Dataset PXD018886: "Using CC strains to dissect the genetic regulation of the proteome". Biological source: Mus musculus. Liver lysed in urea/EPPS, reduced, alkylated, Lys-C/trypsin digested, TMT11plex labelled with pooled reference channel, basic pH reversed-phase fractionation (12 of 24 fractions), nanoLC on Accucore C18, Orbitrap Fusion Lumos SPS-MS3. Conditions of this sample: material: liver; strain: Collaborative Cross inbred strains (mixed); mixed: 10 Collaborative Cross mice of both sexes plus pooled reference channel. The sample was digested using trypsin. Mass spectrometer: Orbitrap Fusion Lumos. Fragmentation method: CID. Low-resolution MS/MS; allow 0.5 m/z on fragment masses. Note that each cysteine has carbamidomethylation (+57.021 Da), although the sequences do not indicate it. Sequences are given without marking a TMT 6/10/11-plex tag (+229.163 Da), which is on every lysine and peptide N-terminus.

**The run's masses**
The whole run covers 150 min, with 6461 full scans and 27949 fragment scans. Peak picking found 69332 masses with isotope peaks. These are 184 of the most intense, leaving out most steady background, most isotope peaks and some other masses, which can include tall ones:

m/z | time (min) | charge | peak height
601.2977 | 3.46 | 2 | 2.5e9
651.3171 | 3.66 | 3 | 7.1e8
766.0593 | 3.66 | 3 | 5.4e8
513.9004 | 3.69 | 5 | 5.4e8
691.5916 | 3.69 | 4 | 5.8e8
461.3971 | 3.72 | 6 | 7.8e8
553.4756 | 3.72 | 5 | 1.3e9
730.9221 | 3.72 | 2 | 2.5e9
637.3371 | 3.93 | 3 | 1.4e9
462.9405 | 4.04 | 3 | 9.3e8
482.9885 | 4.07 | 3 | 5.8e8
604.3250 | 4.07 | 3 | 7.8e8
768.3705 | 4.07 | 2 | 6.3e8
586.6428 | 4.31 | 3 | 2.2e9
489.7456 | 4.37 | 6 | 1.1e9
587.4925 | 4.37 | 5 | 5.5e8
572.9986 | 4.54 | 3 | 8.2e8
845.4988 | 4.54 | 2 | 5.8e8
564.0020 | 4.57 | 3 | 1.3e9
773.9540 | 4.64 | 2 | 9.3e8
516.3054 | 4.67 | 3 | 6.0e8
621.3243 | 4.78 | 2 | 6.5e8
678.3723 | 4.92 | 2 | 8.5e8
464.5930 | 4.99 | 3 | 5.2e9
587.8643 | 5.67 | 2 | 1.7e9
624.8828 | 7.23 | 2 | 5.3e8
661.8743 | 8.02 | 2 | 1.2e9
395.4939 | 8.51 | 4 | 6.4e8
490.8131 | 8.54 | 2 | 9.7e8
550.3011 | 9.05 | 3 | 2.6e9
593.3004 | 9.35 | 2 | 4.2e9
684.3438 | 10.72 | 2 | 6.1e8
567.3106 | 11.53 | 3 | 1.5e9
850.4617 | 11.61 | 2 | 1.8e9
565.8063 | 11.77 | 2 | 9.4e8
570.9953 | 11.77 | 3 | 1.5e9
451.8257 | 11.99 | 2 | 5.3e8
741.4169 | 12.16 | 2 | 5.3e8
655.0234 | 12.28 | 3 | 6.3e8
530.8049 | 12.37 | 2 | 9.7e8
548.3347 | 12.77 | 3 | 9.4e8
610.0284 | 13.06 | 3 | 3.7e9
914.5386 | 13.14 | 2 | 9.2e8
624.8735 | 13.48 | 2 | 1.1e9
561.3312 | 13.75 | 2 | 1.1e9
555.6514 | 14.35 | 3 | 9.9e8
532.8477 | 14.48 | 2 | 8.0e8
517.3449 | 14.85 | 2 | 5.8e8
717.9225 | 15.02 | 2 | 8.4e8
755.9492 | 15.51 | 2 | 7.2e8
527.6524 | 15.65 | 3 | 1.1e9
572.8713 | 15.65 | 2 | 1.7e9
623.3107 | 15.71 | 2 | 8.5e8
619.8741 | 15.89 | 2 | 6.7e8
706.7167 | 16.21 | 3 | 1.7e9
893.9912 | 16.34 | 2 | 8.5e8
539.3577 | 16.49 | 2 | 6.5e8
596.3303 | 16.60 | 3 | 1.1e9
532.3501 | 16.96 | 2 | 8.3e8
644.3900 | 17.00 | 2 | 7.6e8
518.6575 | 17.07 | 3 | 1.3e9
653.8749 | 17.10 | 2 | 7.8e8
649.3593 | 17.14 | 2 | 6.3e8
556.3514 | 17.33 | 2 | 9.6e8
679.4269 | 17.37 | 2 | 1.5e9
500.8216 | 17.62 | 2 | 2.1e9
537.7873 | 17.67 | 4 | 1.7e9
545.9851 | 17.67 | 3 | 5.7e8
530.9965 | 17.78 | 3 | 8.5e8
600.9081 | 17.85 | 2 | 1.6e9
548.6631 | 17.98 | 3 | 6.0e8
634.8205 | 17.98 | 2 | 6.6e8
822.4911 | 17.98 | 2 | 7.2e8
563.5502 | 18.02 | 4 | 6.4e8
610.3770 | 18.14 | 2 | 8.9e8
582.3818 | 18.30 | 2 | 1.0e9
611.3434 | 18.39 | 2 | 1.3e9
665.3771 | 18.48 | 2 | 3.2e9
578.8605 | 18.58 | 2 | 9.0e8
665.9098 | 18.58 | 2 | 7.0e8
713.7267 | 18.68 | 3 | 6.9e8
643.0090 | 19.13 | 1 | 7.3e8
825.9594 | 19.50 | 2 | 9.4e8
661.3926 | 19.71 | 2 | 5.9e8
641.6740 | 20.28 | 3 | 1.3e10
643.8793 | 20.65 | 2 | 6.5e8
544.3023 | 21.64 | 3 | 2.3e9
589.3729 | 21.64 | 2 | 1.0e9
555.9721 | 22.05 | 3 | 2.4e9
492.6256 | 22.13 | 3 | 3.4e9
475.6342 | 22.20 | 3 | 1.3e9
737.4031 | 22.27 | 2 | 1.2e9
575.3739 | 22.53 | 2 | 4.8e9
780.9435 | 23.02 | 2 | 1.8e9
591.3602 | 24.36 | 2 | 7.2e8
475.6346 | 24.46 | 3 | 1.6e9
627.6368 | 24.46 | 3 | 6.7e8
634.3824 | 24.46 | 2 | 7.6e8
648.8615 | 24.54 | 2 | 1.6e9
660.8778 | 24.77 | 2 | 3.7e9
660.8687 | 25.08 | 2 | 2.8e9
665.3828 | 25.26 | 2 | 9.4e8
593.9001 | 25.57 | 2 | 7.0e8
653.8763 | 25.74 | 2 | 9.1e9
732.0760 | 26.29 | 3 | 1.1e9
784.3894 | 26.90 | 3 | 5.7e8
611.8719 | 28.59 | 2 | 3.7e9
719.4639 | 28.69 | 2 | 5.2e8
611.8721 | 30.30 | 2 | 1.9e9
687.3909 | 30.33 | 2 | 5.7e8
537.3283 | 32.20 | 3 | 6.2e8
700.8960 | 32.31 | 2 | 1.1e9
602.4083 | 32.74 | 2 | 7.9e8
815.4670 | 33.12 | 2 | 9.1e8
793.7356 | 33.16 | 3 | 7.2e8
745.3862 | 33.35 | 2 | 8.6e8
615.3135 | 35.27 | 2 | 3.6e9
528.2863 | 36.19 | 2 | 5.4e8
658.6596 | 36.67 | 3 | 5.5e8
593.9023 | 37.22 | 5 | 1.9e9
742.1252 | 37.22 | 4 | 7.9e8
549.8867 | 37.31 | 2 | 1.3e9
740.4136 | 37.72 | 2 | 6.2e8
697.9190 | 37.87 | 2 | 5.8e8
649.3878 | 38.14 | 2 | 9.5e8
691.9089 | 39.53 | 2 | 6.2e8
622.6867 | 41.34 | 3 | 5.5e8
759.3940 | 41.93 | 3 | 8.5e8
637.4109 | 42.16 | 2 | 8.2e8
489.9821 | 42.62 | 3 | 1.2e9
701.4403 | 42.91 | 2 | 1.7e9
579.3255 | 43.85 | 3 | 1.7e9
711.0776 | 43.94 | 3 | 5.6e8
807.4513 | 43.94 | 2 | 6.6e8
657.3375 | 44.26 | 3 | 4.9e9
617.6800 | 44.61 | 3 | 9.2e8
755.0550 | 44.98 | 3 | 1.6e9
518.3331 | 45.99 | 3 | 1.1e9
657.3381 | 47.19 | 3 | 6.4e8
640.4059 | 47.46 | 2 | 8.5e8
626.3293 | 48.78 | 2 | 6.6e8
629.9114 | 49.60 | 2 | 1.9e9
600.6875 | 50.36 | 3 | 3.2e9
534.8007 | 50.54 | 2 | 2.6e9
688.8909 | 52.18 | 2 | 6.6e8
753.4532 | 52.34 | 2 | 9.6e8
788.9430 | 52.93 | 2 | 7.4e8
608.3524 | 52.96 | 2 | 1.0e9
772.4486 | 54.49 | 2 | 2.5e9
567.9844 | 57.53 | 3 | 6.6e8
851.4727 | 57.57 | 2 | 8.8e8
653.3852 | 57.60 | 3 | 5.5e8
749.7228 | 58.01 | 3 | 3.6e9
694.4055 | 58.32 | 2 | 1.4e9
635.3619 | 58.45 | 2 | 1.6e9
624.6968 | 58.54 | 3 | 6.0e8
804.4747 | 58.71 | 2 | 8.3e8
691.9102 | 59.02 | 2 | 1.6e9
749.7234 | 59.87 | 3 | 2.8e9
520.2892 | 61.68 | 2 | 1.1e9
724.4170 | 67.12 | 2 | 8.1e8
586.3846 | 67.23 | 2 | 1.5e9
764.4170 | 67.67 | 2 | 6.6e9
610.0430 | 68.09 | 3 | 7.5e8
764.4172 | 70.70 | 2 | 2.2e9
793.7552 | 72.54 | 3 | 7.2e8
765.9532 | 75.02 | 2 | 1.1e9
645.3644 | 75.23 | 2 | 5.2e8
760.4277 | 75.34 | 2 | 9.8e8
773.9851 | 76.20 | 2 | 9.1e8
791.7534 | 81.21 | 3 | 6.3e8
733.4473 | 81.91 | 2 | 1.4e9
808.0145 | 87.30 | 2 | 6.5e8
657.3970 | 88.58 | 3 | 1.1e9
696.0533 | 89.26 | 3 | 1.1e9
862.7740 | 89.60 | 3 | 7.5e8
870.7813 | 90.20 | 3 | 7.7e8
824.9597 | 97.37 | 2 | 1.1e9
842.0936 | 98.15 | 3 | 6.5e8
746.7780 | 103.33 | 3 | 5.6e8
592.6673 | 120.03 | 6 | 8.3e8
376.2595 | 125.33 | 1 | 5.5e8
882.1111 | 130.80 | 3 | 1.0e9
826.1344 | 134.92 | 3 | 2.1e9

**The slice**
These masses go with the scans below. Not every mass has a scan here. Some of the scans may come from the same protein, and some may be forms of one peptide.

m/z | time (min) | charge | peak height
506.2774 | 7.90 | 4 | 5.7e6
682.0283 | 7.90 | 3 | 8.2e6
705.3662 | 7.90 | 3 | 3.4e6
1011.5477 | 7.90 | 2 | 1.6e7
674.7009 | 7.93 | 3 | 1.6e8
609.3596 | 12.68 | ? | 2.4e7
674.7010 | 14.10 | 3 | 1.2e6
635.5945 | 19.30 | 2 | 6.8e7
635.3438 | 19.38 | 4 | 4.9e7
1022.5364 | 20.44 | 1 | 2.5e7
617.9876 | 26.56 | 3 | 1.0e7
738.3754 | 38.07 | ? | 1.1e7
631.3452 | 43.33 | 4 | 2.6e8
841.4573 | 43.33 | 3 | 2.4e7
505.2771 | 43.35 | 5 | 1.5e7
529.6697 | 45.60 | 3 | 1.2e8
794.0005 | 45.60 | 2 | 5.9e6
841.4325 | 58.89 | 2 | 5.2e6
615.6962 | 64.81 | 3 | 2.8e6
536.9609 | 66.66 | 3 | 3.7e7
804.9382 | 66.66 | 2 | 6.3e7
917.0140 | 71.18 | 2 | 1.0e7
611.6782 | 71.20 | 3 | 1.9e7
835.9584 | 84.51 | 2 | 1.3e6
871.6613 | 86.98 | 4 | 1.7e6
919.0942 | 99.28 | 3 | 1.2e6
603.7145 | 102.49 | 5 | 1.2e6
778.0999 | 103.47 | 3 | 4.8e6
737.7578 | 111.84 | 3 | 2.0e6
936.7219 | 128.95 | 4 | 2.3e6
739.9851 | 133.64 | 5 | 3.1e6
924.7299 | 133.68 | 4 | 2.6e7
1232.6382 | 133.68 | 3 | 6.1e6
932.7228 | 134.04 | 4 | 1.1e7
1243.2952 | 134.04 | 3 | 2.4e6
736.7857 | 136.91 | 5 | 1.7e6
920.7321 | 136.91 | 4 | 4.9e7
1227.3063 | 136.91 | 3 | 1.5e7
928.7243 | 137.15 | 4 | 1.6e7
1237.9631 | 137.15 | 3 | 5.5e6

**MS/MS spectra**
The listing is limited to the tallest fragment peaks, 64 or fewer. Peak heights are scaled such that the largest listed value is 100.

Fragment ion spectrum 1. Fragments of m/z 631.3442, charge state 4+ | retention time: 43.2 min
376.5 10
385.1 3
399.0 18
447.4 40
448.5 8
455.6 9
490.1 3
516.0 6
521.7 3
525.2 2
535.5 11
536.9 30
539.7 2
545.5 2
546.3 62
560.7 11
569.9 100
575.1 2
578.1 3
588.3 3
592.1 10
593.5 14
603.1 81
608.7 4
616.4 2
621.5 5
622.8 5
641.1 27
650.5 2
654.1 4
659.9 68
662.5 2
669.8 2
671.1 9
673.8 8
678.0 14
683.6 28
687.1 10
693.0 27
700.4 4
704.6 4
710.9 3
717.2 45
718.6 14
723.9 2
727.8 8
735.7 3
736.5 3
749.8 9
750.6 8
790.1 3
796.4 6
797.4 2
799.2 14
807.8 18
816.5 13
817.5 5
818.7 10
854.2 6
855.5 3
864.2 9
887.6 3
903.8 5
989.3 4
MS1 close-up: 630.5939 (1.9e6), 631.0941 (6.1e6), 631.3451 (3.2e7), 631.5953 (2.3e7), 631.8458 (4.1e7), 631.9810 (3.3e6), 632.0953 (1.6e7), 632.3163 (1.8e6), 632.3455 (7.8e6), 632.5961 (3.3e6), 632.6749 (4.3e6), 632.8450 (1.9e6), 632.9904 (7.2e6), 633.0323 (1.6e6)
Best hit: INMAHLCIVGCHAVNGVAK - 0.99
Protein: Glycogen phosphorylase, liver form (Pygl, Q9ET01)
Ions assigned:
b13^3+ 569.9
y4 603.1
b16^3+ 659.9
y3 546.3
y5 717.2
y2 447.4
b17^3+ 693.0
y13^2+ 807.8
b5^2+ 399.0
y6 816.5
b7^2+ 535.5
y1 376.5
b12^2+ 818.7
b8^2+ 592.1
b6^2+ 455.6
b11^2+ 749.8
y14^2+ 864.2
y11^2+ 671.1
y12^2+ or y18^3+ 727.8
y2 iso1 448.5
b5 796.4
y6 iso1 817.5
y10^2+ 621.5
y5-17 700.4
y7 887.6
b3 588.3
b10^2+ 669.8
b5 iso1 797.4

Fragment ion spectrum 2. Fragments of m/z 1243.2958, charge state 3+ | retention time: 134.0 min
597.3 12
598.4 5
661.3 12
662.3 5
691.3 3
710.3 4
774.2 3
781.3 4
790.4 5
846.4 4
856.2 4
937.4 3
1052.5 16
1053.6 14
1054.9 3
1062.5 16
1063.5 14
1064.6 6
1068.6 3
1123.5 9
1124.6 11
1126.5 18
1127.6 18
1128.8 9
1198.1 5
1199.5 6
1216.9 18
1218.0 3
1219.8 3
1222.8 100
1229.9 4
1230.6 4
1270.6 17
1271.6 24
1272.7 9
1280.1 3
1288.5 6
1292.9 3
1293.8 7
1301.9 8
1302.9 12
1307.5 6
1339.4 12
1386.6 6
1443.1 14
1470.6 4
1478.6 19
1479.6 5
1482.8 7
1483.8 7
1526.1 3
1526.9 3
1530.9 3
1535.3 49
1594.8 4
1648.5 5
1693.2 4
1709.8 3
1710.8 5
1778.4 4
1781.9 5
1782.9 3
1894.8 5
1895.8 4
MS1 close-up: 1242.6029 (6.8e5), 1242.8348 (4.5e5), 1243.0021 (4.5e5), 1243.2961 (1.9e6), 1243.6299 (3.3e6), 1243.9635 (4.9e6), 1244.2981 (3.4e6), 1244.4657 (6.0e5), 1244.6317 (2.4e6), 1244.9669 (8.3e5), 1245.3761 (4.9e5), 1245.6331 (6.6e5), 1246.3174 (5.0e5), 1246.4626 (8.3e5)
Best hit: DGMGTVFDAFPDQVAIQLNDTHPALAIPELM[Oxidation]R - 0.90
Protein: Glycogen phosphorylase, liver form (Pygl, Q9ET01)
Ions assigned:
y10 1126.5
b10 1270.6
b8 1052.5
y5 661.3
b9 or y20^2+ 1123.5
b22^2+ 1301.9
b12 iso1 1483.8
b12 1482.8
y5 iso1 662.3
b6 790.4
y22^2+ 1229.9
b14 1709.8
b7 937.4
b5 691.3

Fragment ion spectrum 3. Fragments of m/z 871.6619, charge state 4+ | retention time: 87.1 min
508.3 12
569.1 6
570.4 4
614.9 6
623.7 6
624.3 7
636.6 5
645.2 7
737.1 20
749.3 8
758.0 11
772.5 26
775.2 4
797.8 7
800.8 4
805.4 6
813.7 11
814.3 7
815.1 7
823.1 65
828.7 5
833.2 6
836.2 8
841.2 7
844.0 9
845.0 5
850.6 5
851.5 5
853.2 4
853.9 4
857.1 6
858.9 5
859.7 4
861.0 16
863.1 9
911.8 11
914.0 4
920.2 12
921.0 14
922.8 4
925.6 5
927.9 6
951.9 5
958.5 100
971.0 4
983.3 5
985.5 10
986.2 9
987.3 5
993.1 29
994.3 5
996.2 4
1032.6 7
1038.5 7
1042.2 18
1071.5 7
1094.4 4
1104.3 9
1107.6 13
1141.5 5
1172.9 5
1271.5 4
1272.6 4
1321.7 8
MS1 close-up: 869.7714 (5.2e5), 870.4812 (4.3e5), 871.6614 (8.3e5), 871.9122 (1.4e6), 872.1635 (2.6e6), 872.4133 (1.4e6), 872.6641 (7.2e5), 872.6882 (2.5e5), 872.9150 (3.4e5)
Best hit: SASRPDAGTSSPEATPLDQDMFNSFHFWR - 0.99
Protein: Serine/threonine-protein phosphatase 4 regulatory subunit 1 (Ppp4r1, Q8K2V1)
Ions assigned:
b15^2+ 823.1
b26^3+ 993.1
b14^2+ 772.5
b13^2+ 737.1
b27^3+ 1042.2
y3 508.3
y11^2+ 758.0
b18^2+ 985.5
b28^3+ 1104.3
b17^2+ 927.9
y15^2+ 971.0
y9 1271.5

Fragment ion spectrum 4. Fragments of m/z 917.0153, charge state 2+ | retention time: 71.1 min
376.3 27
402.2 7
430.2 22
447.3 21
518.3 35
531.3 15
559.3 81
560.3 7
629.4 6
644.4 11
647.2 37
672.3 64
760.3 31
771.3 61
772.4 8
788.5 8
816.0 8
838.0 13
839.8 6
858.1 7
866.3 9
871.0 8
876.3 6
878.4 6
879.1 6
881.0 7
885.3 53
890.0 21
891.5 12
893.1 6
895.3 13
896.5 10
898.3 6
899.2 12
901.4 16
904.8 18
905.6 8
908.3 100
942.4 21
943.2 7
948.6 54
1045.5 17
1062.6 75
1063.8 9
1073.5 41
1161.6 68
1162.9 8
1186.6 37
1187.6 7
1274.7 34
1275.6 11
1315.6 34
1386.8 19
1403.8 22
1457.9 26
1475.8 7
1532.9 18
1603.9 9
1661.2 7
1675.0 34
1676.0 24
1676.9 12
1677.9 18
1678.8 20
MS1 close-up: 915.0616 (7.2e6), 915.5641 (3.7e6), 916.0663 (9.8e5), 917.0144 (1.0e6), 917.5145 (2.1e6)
Best hit: AEEIVNGMIEAAK - 0.99
Protein: Alanine--tRNA ligase, cytoplasmic (Aars1, Q8BGQ7)
Ions assigned:
p-18^2+ 908.3
b3 559.3
y8 1062.6
y9 1161.6
b4 672.3
b5 771.3
y7 948.6
b6 885.3
b8 1073.5
b9 1186.6
y4 647.2
y3 518.3
y10 1274.7
b10 1315.6
y5 760.3
y1 376.3
b12 1457.9
b2 430.2
y11 1403.8
y2 447.3
b7 942.4
b11 1386.8
y12 1532.9
y8-17 or a8 1045.5
a3 531.3
y6 891.5
a4 644.4
y10 iso1 1275.6
b5 iso1 772.4
b9 iso1 1187.6
a2 402.2
b7 iso1 943.2
b3 iso1 560.3
y4-18 629.4

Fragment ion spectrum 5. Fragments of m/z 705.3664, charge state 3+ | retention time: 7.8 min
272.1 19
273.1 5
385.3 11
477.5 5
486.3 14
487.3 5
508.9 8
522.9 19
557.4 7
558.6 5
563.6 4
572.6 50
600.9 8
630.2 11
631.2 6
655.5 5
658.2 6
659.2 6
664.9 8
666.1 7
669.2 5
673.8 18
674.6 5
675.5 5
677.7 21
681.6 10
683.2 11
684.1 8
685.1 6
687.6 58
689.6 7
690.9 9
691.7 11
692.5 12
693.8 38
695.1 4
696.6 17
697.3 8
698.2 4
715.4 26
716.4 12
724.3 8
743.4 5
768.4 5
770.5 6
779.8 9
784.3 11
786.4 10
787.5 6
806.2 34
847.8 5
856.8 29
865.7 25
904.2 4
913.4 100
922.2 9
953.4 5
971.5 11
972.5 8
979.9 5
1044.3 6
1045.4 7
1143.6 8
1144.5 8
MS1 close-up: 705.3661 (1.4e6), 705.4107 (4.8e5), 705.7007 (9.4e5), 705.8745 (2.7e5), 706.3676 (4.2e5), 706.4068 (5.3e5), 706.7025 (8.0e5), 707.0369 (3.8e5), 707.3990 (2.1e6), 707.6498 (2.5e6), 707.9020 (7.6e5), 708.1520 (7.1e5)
Best hit: N[Deamidated]GNGGPGPYVGQAGTATLPR - 0.70 / NGN[Deamidated]GGPGPYVGQAGTATLPR - 0.30
Localization is not certain.
Protein: Catenin delta-1 (Ctnnd1, P30999)
Ions assigned for the first candidate:
b10^2+ 572.6
b16-18^2+ 806.2
y18^2+ or b17-18^2+ 856.8
y7 715.4
b17^2+ 865.7
b9^2+ 522.9
y2 272.1
y4 486.3
y7 iso1 716.4
y10 971.5
b5 630.2
y3 385.3
b7 784.3
y8 786.4
b15^2+ 779.8
b18^2+ 922.2
b12^2+ 664.9
y7-18 697.3
b11^2+ 600.9
y10 iso1 972.5
b10 1143.6
y5 557.4
y8 iso1 787.5
b15-18^2+ 770.5
b5 iso1 631.2
y8-18 768.4
y4 iso1 487.3
y7-18 iso1 698.2

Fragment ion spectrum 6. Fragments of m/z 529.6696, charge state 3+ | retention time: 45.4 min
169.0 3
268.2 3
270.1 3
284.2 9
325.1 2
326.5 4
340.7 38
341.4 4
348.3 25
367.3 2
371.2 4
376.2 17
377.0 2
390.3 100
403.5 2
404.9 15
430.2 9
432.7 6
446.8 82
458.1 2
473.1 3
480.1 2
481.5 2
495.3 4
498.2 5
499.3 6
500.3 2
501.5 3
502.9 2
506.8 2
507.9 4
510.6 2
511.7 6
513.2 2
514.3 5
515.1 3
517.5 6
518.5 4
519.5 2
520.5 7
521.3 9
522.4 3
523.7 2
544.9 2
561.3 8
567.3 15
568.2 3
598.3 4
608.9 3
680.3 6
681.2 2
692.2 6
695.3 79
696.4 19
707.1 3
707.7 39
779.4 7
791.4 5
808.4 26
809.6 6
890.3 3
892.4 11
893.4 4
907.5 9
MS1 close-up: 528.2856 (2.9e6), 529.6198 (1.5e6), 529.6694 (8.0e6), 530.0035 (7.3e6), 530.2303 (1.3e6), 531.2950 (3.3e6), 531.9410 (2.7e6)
Best hit: ISHLVLPVQPVR - 0.99
Protein: Torsin-1A-interacting protein 2 (Tor1aip2, Q8BYU6)
Ions assigned:
b5^2+ 390.3
b6^2+ 446.8
y6 695.3
b4^2+ 340.7
y7 808.4
y6^2+ 348.3
y6 iso1 696.4
b3 567.3
y7^2+ 404.9
b6 892.4
y8 907.5
b3^2+ 284.2
b2 430.2
b5 779.4
y4 499.3
y7 iso1 809.6
b4 680.3
y7-17 791.4
y5 598.3
y3 371.2
b6 iso1 893.4
b7^2+ 495.3
b9^2+ 608.9
b3 iso1 568.2
b11^2+ 707.1
b8^2+ 544.9
b4 iso1 681.2
y4 iso1 500.3

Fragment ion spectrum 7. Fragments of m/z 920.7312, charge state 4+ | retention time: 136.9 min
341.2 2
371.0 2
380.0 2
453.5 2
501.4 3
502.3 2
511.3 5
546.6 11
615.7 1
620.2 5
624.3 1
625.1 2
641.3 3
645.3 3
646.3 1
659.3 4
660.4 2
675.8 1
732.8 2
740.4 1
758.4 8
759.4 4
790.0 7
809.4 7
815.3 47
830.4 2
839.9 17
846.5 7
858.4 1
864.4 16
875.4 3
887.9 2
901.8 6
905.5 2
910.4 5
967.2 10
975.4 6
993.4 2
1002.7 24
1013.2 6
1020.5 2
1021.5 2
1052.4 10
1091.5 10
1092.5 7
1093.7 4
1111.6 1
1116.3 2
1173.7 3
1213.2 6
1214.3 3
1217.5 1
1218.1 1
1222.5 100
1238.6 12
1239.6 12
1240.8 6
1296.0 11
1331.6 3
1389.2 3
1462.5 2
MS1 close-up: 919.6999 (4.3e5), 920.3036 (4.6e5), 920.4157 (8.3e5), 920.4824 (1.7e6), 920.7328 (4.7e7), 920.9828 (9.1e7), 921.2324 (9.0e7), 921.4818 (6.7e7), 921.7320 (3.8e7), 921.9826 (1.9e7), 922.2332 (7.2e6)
Best hit: DGVGTVFDAFPDQVAIQLNDTHPALAIPELMR - 0.90
Protein: a variant or close relative of Glycogen phosphorylase, liver form (Pygl, Q9ET01)
Ions assigned:
b14^2+ 839.9
b10 1238.6
b18^2+ 1052.4
b9 1091.5
y6 or b6 758.4
b9 iso1 1092.5
y16^2+ 910.4
b5 659.3
y12-17 1331.6
b5-18 641.3
y5 645.3
b3 501.4
b8 1020.5
b8 iso1 1021.5
b7 905.5
b5 iso1 660.4
y5 iso1 646.3

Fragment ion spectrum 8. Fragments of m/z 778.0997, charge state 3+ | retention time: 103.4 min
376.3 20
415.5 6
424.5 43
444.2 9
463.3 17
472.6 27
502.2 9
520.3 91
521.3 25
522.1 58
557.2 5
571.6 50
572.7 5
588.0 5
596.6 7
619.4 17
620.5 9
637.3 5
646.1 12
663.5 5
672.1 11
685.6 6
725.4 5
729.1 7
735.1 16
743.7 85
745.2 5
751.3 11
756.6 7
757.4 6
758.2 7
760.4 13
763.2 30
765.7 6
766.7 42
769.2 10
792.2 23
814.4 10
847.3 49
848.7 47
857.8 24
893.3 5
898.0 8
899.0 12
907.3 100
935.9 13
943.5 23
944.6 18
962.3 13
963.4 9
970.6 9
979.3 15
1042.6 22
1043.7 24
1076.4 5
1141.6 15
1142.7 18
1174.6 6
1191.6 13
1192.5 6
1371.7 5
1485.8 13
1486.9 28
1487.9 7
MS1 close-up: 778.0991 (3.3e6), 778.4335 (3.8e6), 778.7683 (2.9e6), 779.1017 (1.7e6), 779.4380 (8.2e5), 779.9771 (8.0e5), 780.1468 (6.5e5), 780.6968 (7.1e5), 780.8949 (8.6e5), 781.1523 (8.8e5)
Best hit: LITSVAEVVN[Deamidated]NDPMVGSK - 0.55 / LITSVAEVVNN[Deamidated]DPMVGSK - 0.45
Localization is not certain.
Protein: Glycogen phosphorylase, liver form (Pygl, Q9ET01)
Ions assigned for the first candidate:
b15^2+ 907.3
y3 520.3
b12^2+ 743.7
b8^2+ 522.1
b9^2+ 571.6
y6 847.3
b14-18^2+ 848.7
y6^2+ 424.5
y3 iso1 521.3
b14^2+ 857.8
b13^2+ 792.2
b7 943.5
b8 1042.6
y1 376.3
y4 619.4
y2 463.3
b9 1141.6
b17^2+ 979.3
b12 1485.8
y9 1191.6
b16^2+ 935.9
y10^2+ 646.1
b6 814.4
y3-18 502.2
y4 iso1 620.5
b15-18^2+ 898.0
y9^2+ 596.6
y9-17 1174.6
y9 iso1 1192.5
b3 557.2
y8 1076.4
y11-18 1371.7
b5-18 725.4

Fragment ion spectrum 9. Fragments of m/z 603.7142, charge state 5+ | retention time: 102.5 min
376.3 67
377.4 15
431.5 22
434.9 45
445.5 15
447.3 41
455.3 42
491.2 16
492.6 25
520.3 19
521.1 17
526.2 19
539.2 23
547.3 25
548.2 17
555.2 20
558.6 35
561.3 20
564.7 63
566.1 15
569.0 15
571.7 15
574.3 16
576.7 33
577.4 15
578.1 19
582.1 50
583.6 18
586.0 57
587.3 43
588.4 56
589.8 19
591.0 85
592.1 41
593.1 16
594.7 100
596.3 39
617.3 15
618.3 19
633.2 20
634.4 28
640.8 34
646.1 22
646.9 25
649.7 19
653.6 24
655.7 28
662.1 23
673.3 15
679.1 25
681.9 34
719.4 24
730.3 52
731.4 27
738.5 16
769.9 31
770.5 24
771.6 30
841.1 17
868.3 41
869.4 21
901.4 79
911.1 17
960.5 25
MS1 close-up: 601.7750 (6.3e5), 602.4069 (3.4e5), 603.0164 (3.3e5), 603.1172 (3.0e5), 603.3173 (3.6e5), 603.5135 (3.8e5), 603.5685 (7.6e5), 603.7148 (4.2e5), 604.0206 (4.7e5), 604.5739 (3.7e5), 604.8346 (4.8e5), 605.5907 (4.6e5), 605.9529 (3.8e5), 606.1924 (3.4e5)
Best hit: M[Oxidation]EIVDHALHALTDEVIIPHSGWER via the M+1 peak - 0.99
Protein: Catenin delta-1 (Ctnnd1, P30999)
Ions assigned:
y7^2+ 434.9
y7 868.3
b10^2+ 681.9
y13^2+ 769.9
y6 771.6
y5 634.4
y4 547.3
b15^2+ 960.5
y12^2+ 719.4
y7 iso1 869.4
b8^2+ 578.1
b14^2+ 911.1
b11^2+ 738.5
y5-17 617.3

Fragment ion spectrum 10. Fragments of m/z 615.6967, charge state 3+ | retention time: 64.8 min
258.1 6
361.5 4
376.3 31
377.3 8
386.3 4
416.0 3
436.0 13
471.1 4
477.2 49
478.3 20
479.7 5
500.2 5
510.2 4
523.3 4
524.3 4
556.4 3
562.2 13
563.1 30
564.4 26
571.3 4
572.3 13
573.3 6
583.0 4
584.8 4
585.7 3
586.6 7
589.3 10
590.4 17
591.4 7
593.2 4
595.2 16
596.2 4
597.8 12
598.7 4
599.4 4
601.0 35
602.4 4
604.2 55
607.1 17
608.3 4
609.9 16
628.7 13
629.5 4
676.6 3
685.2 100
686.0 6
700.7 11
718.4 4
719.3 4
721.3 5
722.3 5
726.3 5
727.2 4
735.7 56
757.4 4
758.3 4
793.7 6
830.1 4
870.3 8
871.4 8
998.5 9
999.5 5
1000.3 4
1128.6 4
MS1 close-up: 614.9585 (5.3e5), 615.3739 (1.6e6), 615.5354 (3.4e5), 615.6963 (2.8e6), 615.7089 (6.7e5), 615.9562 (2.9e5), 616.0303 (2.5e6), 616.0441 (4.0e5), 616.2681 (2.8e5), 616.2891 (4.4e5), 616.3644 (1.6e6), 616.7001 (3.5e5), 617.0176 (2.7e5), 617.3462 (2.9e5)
Best hit: EVLEGLQEQLTK - 0.99
Protein: MKIAA4127 protein (Bltp3a, Q570Z6)
Ions assigned:
b10^2+ 685.2
b11^2+ 735.7
y2 477.2
y1 376.3
b8^2+ or y8-18^2+ 564.4
y2 iso1 478.3
y3 590.4
p-18^3+ 609.9
b6^2+ 436.0
b9^2+ or y9-18^2+ 628.7
y3-18 572.3
b7 998.5
y1 iso1 377.3
y3 iso1 591.4
b7 iso1 999.5
b5 757.4
y4 718.4
b3 571.3
y8-17 1128.6

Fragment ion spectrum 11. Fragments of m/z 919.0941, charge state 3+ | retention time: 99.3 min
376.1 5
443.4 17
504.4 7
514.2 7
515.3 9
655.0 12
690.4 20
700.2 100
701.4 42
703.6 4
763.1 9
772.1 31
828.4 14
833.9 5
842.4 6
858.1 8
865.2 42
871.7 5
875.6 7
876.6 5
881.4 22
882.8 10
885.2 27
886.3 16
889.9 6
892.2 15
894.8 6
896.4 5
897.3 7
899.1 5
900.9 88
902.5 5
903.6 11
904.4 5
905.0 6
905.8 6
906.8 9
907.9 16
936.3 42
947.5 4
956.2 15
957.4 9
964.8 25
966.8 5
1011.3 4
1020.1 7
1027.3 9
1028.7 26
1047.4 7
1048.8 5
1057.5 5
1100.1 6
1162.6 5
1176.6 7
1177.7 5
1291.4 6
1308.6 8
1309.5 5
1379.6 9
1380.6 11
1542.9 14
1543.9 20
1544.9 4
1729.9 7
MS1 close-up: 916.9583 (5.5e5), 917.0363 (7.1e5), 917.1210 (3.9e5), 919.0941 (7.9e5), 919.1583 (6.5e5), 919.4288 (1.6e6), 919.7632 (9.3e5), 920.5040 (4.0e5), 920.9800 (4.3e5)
Best hit: WVDGSSWNFAYWAAGQPCPGGGR - 0.99
Protein: Bone marrow proteoglycan (Prg2, Q61878)
Ions assigned:
y7 700.2
b13^2+ 900.9
b14^2+ 936.3
y7 iso1 701.4
b12^2+ 865.2
b11^2+ 772.1
y9 885.2
b16^2+ 1028.7
b15^2+ 964.8
b10^2+ 690.4
y9^2+ or y5 443.4
y9 iso1 886.3
y10 956.2
b11 1542.9
y8 828.4
b9^2+ 655.0
b11-18^2+ 763.1
y11 1027.3
b10 1379.6
b2 515.3
y10 iso1 957.4
b9 1308.6
b7 1047.4
y11^2+ 514.2
b9 iso1 1309.5

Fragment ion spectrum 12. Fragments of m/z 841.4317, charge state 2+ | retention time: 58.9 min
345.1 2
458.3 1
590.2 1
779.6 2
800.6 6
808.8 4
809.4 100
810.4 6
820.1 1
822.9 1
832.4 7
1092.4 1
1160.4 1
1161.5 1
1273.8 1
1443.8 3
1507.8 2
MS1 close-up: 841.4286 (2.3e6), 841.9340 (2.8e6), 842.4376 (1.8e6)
Best hit: DIINM[Oxidation]LFYHDR - 0.90
Protein: Glycogen phosphorylase, liver form (Pygl, Q9ET01)
Ions assigned:
b10 1507.8
b1 345.1
b2 458.3
y4 590.2
b7 1092.4

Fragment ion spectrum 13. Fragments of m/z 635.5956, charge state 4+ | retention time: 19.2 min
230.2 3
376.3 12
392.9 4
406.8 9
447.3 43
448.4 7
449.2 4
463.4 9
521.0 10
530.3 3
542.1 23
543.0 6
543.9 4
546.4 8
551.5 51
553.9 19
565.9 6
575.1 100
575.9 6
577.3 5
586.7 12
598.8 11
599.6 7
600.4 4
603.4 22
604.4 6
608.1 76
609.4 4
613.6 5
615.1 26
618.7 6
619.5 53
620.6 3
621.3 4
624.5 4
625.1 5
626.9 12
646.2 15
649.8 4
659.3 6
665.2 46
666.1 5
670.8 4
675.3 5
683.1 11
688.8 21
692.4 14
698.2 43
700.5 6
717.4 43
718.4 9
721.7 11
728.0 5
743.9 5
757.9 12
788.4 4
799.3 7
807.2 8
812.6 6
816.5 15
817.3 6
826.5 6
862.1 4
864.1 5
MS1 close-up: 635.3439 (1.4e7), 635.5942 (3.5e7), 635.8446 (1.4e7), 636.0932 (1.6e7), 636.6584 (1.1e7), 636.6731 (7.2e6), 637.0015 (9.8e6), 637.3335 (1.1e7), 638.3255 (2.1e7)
Best hit: INM[Oxidation]AHLCIVGCHAVNGVAK via the M+1 peak - 0.99
Protein: Glycogen phosphorylase, liver form (Pygl, Q9ET01)
Ions assigned:
b13^3+ 575.1
b14^3+ 608.1
b12^3+ 551.5
b16^3+ 665.2
b17^3+ 698.2
y2 447.3
y5 717.4
y4 603.4
y6 816.5
b11^2+ 757.9
y1 376.3
b18^3+ 721.7
b6^2+ 463.4
y5 iso1 718.4
b5^2+ 406.8
y3 546.4
y2 iso1 448.4
b12^2+ 826.5
y6 iso1 817.3
b4 675.3
y14^2+ 864.1
y11^2+ 670.8
b13^2+ 862.1
y10^2+ 621.3

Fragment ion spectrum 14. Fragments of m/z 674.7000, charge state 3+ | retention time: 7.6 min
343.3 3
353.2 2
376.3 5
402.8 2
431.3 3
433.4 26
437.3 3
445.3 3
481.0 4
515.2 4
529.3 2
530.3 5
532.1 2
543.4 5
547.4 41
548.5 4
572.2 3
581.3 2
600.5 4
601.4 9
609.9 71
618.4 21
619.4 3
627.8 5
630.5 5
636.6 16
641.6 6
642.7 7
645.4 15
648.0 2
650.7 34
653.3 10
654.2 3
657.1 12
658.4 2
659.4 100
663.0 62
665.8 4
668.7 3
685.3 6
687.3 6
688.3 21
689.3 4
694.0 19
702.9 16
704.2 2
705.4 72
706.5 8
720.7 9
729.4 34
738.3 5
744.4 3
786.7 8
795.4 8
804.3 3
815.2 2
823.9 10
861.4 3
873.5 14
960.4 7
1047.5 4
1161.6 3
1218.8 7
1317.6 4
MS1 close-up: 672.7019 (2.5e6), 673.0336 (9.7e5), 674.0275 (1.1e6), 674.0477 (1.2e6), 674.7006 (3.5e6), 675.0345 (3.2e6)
Best hit: ISLSNESSNGVSANGK - 0.99
Protein: Glycogen phosphorylase, liver form (Pygl, Q9ET01)
Ions assigned:
b11^2+ 659.4
y5 705.4
b10^2+ 609.9
y3 547.4
b11-18^2+ 650.7
b13-18^2+ 729.4
y2 433.4
y4 618.4
b12-18^2+ 694.0
b12^2+ 702.9
b6 873.5
b15^2+ 823.9
y5 iso1 706.5
b14^2+ 795.4
b7 960.4
b10 1218.8
y5-18 687.3
y1 376.3
y3-17 530.3
b3 543.4
b4 630.5
b13^2+ 738.3
y3 iso1 548.5
b11 1317.6
b8 1047.5
b9 1161.6
b5 744.4
b1 343.3
y7 861.4
y7^2+ 431.3
y4 iso1 619.4
y5^2+ 353.2
b9^2+ 581.3
y3-18 529.3
y6^2+ 402.8
y9^2+ 532.1

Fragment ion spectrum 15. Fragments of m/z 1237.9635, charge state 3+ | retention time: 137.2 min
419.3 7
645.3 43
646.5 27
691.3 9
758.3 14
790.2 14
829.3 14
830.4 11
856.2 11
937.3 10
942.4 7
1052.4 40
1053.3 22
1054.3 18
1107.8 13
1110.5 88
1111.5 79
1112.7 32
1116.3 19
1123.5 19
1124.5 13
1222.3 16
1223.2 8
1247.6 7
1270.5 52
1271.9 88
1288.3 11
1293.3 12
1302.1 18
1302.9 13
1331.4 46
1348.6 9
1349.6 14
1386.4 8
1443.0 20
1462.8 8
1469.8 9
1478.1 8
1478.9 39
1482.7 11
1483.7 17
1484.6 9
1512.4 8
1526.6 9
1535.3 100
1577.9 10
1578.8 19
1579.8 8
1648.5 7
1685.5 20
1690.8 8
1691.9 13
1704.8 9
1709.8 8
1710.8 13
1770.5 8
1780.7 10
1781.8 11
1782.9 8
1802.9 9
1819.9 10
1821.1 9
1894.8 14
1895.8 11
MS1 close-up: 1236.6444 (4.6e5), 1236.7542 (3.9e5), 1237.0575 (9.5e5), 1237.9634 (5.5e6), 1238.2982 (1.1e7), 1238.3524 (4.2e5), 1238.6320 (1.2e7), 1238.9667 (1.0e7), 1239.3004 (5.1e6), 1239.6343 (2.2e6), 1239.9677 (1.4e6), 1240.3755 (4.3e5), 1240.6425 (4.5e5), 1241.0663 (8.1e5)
Against scan 2, the neutral mass is about 16.00 Da lighter. Recurring here: scan 2's b5, b7, b8, b10, b12 and b14. Shifted by that mass: that scan's y5 to 645.3, y10 to 1110.5.
Best hit: DGMGTVFDAFPDQVAIQLNDTHPALAIPELMR - 0.99
Protein: Glycogen phosphorylase, liver form (Pygl, Q9ET01)
Ions assigned:
y10 1110.5
b10 1270.5
y5 645.3
b8 1052.4
b8 iso1 1053.3
b9 1123.5
y6 758.3
b11-18 1349.6
y7 829.3
b9 iso1 1124.5
b12 1482.7
b15 iso1 1781.8
b7 937.3
b15 1780.7
y12 1348.6
b5 691.3
b26^2+ 1478.1
y15 1690.8
b14 1709.8
y11 1247.6
y8 942.4
y3 419.3

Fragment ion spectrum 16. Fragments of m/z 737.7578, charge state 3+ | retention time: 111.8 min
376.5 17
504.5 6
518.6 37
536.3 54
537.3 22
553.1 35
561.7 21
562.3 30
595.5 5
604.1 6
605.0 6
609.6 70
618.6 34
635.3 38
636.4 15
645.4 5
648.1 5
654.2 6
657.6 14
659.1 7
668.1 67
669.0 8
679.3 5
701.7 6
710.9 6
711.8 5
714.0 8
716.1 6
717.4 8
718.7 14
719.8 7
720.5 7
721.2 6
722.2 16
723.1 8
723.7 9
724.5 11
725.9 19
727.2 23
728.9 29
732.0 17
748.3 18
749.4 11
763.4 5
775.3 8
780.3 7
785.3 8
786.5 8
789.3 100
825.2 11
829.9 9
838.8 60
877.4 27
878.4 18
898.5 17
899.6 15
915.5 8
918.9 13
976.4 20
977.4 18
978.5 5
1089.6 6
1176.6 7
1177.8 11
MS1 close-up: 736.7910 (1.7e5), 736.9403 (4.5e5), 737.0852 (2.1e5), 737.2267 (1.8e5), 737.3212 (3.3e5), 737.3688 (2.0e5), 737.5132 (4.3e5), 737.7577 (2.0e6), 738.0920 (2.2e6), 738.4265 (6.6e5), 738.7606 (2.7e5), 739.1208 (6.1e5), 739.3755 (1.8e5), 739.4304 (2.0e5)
Best hit: DIQAQIHSIVELVCK - 0.99
Protein: F-box only protein 21 (Fbxo21, Q8VDH1)
Ions assigned:
b12^2+ 789.3
b10^2+ 668.1
b13^2+ 838.8
y2 536.3
y3 635.3
b7^2+ 518.6
b9^2+ 618.6
b8^2+ 562.3
y5 877.4
y2 iso1 537.3
y6 976.4
y4 748.3
y5 iso1 878.4
b6 898.5
p-18^3+ 732.0
y1 376.5
y3 iso1 636.4
y9^2+ 657.6
b14^2+ 918.9
y4 iso1 749.4
b5 785.3
y10^2+ 714.0
y8 1176.6
y7 1089.6

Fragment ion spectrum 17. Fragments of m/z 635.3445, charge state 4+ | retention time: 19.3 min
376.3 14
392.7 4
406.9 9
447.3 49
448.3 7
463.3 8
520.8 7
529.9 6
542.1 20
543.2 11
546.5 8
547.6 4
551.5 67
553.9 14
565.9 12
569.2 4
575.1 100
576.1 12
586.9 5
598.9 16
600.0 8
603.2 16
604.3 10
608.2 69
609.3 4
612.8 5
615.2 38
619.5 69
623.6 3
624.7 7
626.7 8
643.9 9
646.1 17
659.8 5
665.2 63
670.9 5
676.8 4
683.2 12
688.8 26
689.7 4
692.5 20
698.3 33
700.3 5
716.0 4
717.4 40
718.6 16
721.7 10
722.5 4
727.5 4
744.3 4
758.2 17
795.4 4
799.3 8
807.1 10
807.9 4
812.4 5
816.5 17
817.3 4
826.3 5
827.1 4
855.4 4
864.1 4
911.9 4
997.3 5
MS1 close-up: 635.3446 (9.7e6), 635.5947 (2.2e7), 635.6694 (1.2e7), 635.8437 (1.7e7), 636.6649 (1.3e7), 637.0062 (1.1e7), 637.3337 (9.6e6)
Relative to scan 1, the neutral mass is about 16.00 Da heavier. Recurring here: scan 1's y1, y2, y3, y4, y5, y6 and y11^2+. Shifted by that mass, divided by the ion's charge: that scan's b5 to 812.4, b5^2+ to 406.9, b11^2+ to 758.2, b13^3+ to 575.1, b16^3+ to 665.2.
Best hit: INM[Oxidation]AHLCIVGCHAVNGVAK - 0.99
Protein: Glycogen phosphorylase, liver form (Pygl, Q9ET01)
Ions assigned:
b13^3+ 575.1
b14^3+ 608.2
b12^3+ 551.5
b16^3+ 665.2
y2 447.3
y5 717.4
b17^3+ 698.3
b15^3+ or y16^3+ 646.1
b11^2+ 758.2
y6 816.5
y4 603.2
y1 376.3
b5^2+ 406.9
y3 546.5
y2 iso1 448.3
y11^2+ 670.9
b5 812.4
b5-17 795.4
y12^2+ 727.5
y6 iso1 817.3
y3 iso1 547.6

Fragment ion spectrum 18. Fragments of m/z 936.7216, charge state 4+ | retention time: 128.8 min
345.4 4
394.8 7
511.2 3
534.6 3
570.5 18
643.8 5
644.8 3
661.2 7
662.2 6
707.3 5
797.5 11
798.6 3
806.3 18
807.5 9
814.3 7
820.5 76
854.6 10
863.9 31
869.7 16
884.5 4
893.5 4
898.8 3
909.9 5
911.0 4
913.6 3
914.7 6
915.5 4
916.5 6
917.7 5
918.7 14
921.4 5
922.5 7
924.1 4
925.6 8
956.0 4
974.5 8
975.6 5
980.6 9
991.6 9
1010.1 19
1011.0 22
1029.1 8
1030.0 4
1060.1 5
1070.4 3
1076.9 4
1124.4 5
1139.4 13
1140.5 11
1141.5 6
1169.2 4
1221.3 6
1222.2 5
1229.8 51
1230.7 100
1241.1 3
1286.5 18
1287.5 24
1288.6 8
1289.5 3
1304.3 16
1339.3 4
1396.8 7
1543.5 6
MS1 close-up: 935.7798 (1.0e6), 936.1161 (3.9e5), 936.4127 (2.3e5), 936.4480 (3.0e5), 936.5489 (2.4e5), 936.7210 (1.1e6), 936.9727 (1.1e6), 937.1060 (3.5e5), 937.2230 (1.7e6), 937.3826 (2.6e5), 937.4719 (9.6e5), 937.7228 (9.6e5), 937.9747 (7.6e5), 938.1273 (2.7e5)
Against scan 2, this peptide measures about 15.99 Da heavier. The peaks in common include that scan's y5 and y22^2+. Shifted by that mass: scan 2's b5 to 707.3, b6 to 806.3, b10 to 1286.5.
Best hit: DGM[Oxidation]GTVFDAFPDQVAIQLNDTHPALAIPELM[Oxidation]R - 0.90
Protein: Glycogen phosphorylase, liver form (Pygl, Q9ET01)
Ions assigned:
y22^3+ 820.5
y22^2+ 1229.8
y18^2+ 1010.1
b10 1286.5
b6 806.3
b9 1139.4
y14^2+ 797.5
b9 iso1 1140.5
y17^2+ 974.5
y5 661.2
b5 707.3
b21^2+ 1241.1

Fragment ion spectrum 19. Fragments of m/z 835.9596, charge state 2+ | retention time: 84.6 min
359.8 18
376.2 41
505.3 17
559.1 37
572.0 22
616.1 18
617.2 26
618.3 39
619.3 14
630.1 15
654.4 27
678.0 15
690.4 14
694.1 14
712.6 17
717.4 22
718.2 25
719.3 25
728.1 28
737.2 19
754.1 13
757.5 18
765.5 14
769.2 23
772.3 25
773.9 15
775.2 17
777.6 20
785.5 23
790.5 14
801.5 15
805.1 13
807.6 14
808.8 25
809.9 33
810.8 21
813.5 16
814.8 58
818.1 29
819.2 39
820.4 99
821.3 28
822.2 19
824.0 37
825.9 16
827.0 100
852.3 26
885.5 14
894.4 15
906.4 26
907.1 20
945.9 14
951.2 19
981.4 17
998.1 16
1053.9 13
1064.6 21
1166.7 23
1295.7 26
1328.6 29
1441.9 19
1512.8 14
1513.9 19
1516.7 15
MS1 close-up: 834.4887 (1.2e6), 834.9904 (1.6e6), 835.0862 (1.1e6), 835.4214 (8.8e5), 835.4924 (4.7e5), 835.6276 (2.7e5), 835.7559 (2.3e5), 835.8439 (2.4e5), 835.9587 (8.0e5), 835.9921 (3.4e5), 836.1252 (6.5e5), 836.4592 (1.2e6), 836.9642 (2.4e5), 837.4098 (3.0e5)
Best hit: LSEMESFLEK - 0.99
Protein: U3 small nucleolar ribonucleoprotein protein MPP10 (Mphosph10, Q810V0)
Ions assigned:
p-18^2+ 827.0
y1 376.2
y3 618.3
b5 819.2
b3 559.1
y9 1328.6
b9 1295.7
b6 906.4
y5 852.3
b8 1166.7
y6 981.4
y2 505.3
y3 iso1 619.3
y4 765.5
b4 690.4

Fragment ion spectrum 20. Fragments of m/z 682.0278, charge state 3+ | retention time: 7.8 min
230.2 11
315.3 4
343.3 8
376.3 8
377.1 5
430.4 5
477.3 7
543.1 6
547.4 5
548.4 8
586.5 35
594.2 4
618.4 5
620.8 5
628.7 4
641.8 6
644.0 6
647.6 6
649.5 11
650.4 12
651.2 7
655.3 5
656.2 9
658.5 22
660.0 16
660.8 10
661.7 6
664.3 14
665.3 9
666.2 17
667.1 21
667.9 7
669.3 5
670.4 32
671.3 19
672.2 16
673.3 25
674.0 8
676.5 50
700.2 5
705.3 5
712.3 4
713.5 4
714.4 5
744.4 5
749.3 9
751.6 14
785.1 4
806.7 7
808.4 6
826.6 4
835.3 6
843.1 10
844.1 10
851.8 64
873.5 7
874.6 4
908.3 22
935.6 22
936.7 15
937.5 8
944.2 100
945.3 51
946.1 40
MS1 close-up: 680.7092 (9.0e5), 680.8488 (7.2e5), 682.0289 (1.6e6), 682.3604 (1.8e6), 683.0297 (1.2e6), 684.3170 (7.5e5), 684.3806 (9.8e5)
Best hit: unknown

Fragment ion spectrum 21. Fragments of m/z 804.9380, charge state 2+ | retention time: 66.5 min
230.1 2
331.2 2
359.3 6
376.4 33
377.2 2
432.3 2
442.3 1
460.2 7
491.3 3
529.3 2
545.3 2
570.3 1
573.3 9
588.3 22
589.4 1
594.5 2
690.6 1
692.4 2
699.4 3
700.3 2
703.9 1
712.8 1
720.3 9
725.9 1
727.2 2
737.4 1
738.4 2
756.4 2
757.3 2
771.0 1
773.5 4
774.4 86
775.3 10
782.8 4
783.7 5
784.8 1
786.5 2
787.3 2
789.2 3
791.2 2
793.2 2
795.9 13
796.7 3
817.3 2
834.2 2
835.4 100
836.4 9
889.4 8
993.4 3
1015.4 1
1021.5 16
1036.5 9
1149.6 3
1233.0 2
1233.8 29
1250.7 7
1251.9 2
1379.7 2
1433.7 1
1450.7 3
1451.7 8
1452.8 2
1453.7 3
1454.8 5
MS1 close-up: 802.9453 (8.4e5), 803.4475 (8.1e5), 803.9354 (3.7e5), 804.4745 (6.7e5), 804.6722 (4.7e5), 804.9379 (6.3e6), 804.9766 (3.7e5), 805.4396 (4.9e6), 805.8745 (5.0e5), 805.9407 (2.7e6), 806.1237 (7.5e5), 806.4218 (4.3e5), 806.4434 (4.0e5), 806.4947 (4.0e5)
Best hit: ETLFDWPDK - 0.99
Protein: Cysteine dioxygenase type 1 (Cdo1, P60334)
Ions assigned:
b5 835.4
y4 774.4
y1 376.4
b8 or y8-17 1233.8
y3 588.3
b6 1021.5
p-18^2+ 795.9
y4 iso1 775.3
b4 720.3
y6 1036.5
b3 573.3
b5 iso1 836.4
y5 889.4
b2 460.2
y8 1250.7
y2 491.3
y7 1149.6
a1 331.2
y1 iso1 377.2
a3 545.3
y3 iso1 589.4

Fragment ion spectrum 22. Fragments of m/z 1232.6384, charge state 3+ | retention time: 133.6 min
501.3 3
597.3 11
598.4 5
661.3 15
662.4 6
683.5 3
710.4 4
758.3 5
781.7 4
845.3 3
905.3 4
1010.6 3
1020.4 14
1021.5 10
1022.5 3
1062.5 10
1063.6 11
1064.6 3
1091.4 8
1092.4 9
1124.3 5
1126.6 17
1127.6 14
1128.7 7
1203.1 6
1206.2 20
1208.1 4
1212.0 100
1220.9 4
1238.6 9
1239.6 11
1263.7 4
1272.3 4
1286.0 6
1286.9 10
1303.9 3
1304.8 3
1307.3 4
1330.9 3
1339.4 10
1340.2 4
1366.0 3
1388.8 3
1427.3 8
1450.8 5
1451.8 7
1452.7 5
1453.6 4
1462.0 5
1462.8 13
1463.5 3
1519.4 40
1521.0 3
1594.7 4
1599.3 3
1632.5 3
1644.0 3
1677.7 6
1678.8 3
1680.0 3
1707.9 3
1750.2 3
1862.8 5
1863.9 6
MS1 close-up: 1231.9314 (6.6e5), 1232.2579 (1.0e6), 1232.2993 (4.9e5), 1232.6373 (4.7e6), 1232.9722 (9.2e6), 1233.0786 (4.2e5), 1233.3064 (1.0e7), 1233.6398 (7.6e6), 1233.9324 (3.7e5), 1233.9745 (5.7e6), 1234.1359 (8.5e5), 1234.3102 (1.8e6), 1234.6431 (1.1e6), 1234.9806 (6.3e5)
Compared with scan 7, the neutral mass is about 16.00 Da heavier. Recurring here: that scan's b3, b7, b8, b9 and b10. Moved by the same mass: that scan's y5 to 661.3.
Best hit: DGVGTVFDAFPDQVAIQLNDTHPALAIPELM[Oxidation]R - 0.90
Protein: a variant or close relative of Glycogen phosphorylase, liver form (Pygl, Q9ET01)
Ions assigned:
y27^2+ 1519.4
y10 1126.6
y5 661.3
y10 iso1 1127.6
b8 1020.4
y13-17 1462.8
a9 1063.6
b8 iso1 1021.5
b10 1238.6
b9 1091.4
y5 iso1 662.4
b14 1677.7
b6 758.3
b12 1450.8
b21-18^2+ 1208.1
y11 1263.7
b7 905.3
b14 iso1 1678.8
y7 845.3
b3 501.3

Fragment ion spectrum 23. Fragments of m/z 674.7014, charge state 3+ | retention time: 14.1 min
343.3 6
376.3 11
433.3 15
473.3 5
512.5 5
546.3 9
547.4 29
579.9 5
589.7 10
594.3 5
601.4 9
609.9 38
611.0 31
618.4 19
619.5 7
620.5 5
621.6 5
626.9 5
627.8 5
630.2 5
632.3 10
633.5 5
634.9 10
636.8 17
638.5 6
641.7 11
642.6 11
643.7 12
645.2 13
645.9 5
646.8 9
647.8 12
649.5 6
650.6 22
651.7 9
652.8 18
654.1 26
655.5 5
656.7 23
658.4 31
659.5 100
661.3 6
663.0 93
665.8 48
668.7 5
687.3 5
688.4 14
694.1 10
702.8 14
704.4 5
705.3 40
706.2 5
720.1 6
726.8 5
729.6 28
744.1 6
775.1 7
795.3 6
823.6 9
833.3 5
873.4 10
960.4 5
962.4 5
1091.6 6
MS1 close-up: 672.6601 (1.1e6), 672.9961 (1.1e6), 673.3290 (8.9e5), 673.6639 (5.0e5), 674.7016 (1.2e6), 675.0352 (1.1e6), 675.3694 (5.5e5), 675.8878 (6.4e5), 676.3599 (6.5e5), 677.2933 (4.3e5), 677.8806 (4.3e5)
The same precursor as scan 14, but 7 min later. Recurring here: that scan's b10^2+, b11^2+, b12^2+, y1, y2, y3, y4 and y5.
Best hit: ISLSNESSNGVSANGK - 0.90
Protein: Glycogen phosphorylase, liver form (Pygl, Q9ET01)
Ions assigned:
b11^2+ 659.5
y5 705.3
b10^2+ 609.9
y3 547.4
b13-18^2+ 729.6
y4 618.4
y2 433.3
b12^2+ 702.8
y1 376.3
b12-18^2+ 694.1
b6 873.4
y4 iso1 619.5
b1 343.3
y5 iso1 706.2

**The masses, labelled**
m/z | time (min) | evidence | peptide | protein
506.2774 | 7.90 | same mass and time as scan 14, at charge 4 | ISLSNESSNGVSANGK | Pygl
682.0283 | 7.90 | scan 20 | not assigned | -
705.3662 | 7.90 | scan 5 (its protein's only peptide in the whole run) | N[Deamidated]GNGGPGPYVGQAGTATLPR (site uncertain) | Ctnnd1 (rests on one peptide)
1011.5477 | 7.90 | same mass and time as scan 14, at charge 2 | ISLSNESSNGVSANGK | Pygl
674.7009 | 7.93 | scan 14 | ISLSNESSNGVSANGK | Pygl
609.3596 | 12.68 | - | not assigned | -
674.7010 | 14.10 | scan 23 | ISLSNESSNGVSANGK | Pygl
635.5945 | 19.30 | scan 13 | INM[Oxidation]AHLCIVGCHAVNGVAK via the M+1 peak | Pygl
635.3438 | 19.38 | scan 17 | INM[Oxidation]AHLCIVGCHAVNGVAK | Pygl
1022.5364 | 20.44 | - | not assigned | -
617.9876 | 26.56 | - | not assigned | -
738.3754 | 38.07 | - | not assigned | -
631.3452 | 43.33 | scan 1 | INMAHLCIVGCHAVNGVAK | Pygl
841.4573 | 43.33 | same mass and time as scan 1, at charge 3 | INMAHLCIVGCHAVNGVAK | Pygl
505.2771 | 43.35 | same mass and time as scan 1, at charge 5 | INMAHLCIVGCHAVNGVAK | Pygl
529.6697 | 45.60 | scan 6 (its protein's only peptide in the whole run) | ISHLVLPVQPVR | Tor1aip2 (rests on one peptide)
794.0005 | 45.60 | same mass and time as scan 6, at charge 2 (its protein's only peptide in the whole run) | ISHLVLPVQPVR | Tor1aip2 (rests on one peptide)
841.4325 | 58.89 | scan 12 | DIINM[Oxidation]LFYHDR | Pygl
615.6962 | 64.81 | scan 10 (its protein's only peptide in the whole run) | EVLEGLQEQLTK | Bltp3a (rests on one peptide)
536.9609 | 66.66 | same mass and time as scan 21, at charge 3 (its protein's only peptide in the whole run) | ETLFDWPDK | Cdo1 (rests on one peptide)
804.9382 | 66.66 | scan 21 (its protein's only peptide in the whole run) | ETLFDWPDK | Cdo1 (rests on one peptide)
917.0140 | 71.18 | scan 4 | AEEIVNGMIEAAK | Aars1
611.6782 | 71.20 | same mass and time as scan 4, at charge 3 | AEEIVNGMIEAAK | Aars1
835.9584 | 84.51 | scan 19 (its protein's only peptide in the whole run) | LSEMESFLEK | Mphosph10 (rests on one peptide)
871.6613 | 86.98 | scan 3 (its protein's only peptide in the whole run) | SASRPDAGTSSPEATPLDQDMFNSFHFWR | Ppp4r1 (rests on one peptide)
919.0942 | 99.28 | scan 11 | WVDGSSWNFAYWAAGQPCPGGGR | Prg2
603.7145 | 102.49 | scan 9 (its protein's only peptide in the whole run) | M[Oxidation]EIVDHALHALTDEVIIPHSGWER via the M+1 peak | Ctnnd1 (rests on one peptide)
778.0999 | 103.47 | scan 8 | LITSVAEVVN[Deamidated]NDPMVGSK (site uncertain) | Pygl
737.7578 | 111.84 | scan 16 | DIQAQIHSIVELVCK | Fbxo21
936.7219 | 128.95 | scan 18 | DGM[Oxidation]GTVFDAFPDQVAIQLNDTHPALAIPELM[Oxidation]R | Pygl
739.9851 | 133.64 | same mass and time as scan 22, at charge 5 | DGVGTVFDAFPDQVAIQLNDTHPALAIPELM[Oxidation]R | a variant or close relative of Pygl
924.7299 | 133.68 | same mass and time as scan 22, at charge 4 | DGVGTVFDAFPDQVAIQLNDTHPALAIPELM[Oxidation]R | a variant or close relative of Pygl
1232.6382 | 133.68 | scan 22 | DGVGTVFDAFPDQVAIQLNDTHPALAIPELM[Oxidation]R | a variant or close relative of Pygl
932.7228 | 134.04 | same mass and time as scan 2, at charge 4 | DGMGTVFDAFPDQVAIQLNDTHPALAIPELM[Oxidation]R | Pygl
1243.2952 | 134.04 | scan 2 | DGMGTVFDAFPDQVAIQLNDTHPALAIPELM[Oxidation]R | Pygl
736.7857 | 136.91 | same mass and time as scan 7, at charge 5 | DGVGTVFDAFPDQVAIQLNDTHPALAIPELMR | a variant or close relative of Pygl
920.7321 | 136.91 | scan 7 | DGVGTVFDAFPDQVAIQLNDTHPALAIPELMR | a variant or close relative of Pygl
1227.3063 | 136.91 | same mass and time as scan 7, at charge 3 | DGVGTVFDAFPDQVAIQLNDTHPALAIPELMR | a variant or close relative of Pygl
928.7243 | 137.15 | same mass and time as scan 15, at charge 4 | DGMGTVFDAFPDQVAIQLNDTHPALAIPELMR | Pygl
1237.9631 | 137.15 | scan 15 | DGMGTVFDAFPDQVAIQLNDTHPALAIPELMR | Pygl

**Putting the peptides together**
- Scans 1, 2, 7, 8, 12, 13, 14, 15, 17, 18, 22 and 23: 6 peptides of Glycogen phosphorylase, liver form (Pygl, Q9ET01) or of its close relatives.
- Scans 5 and 9: 2 peptides of Catenin delta-1 (Ctnnd1, P30999). These scans cover residues 185-204 and 487-510 of its 938 residues.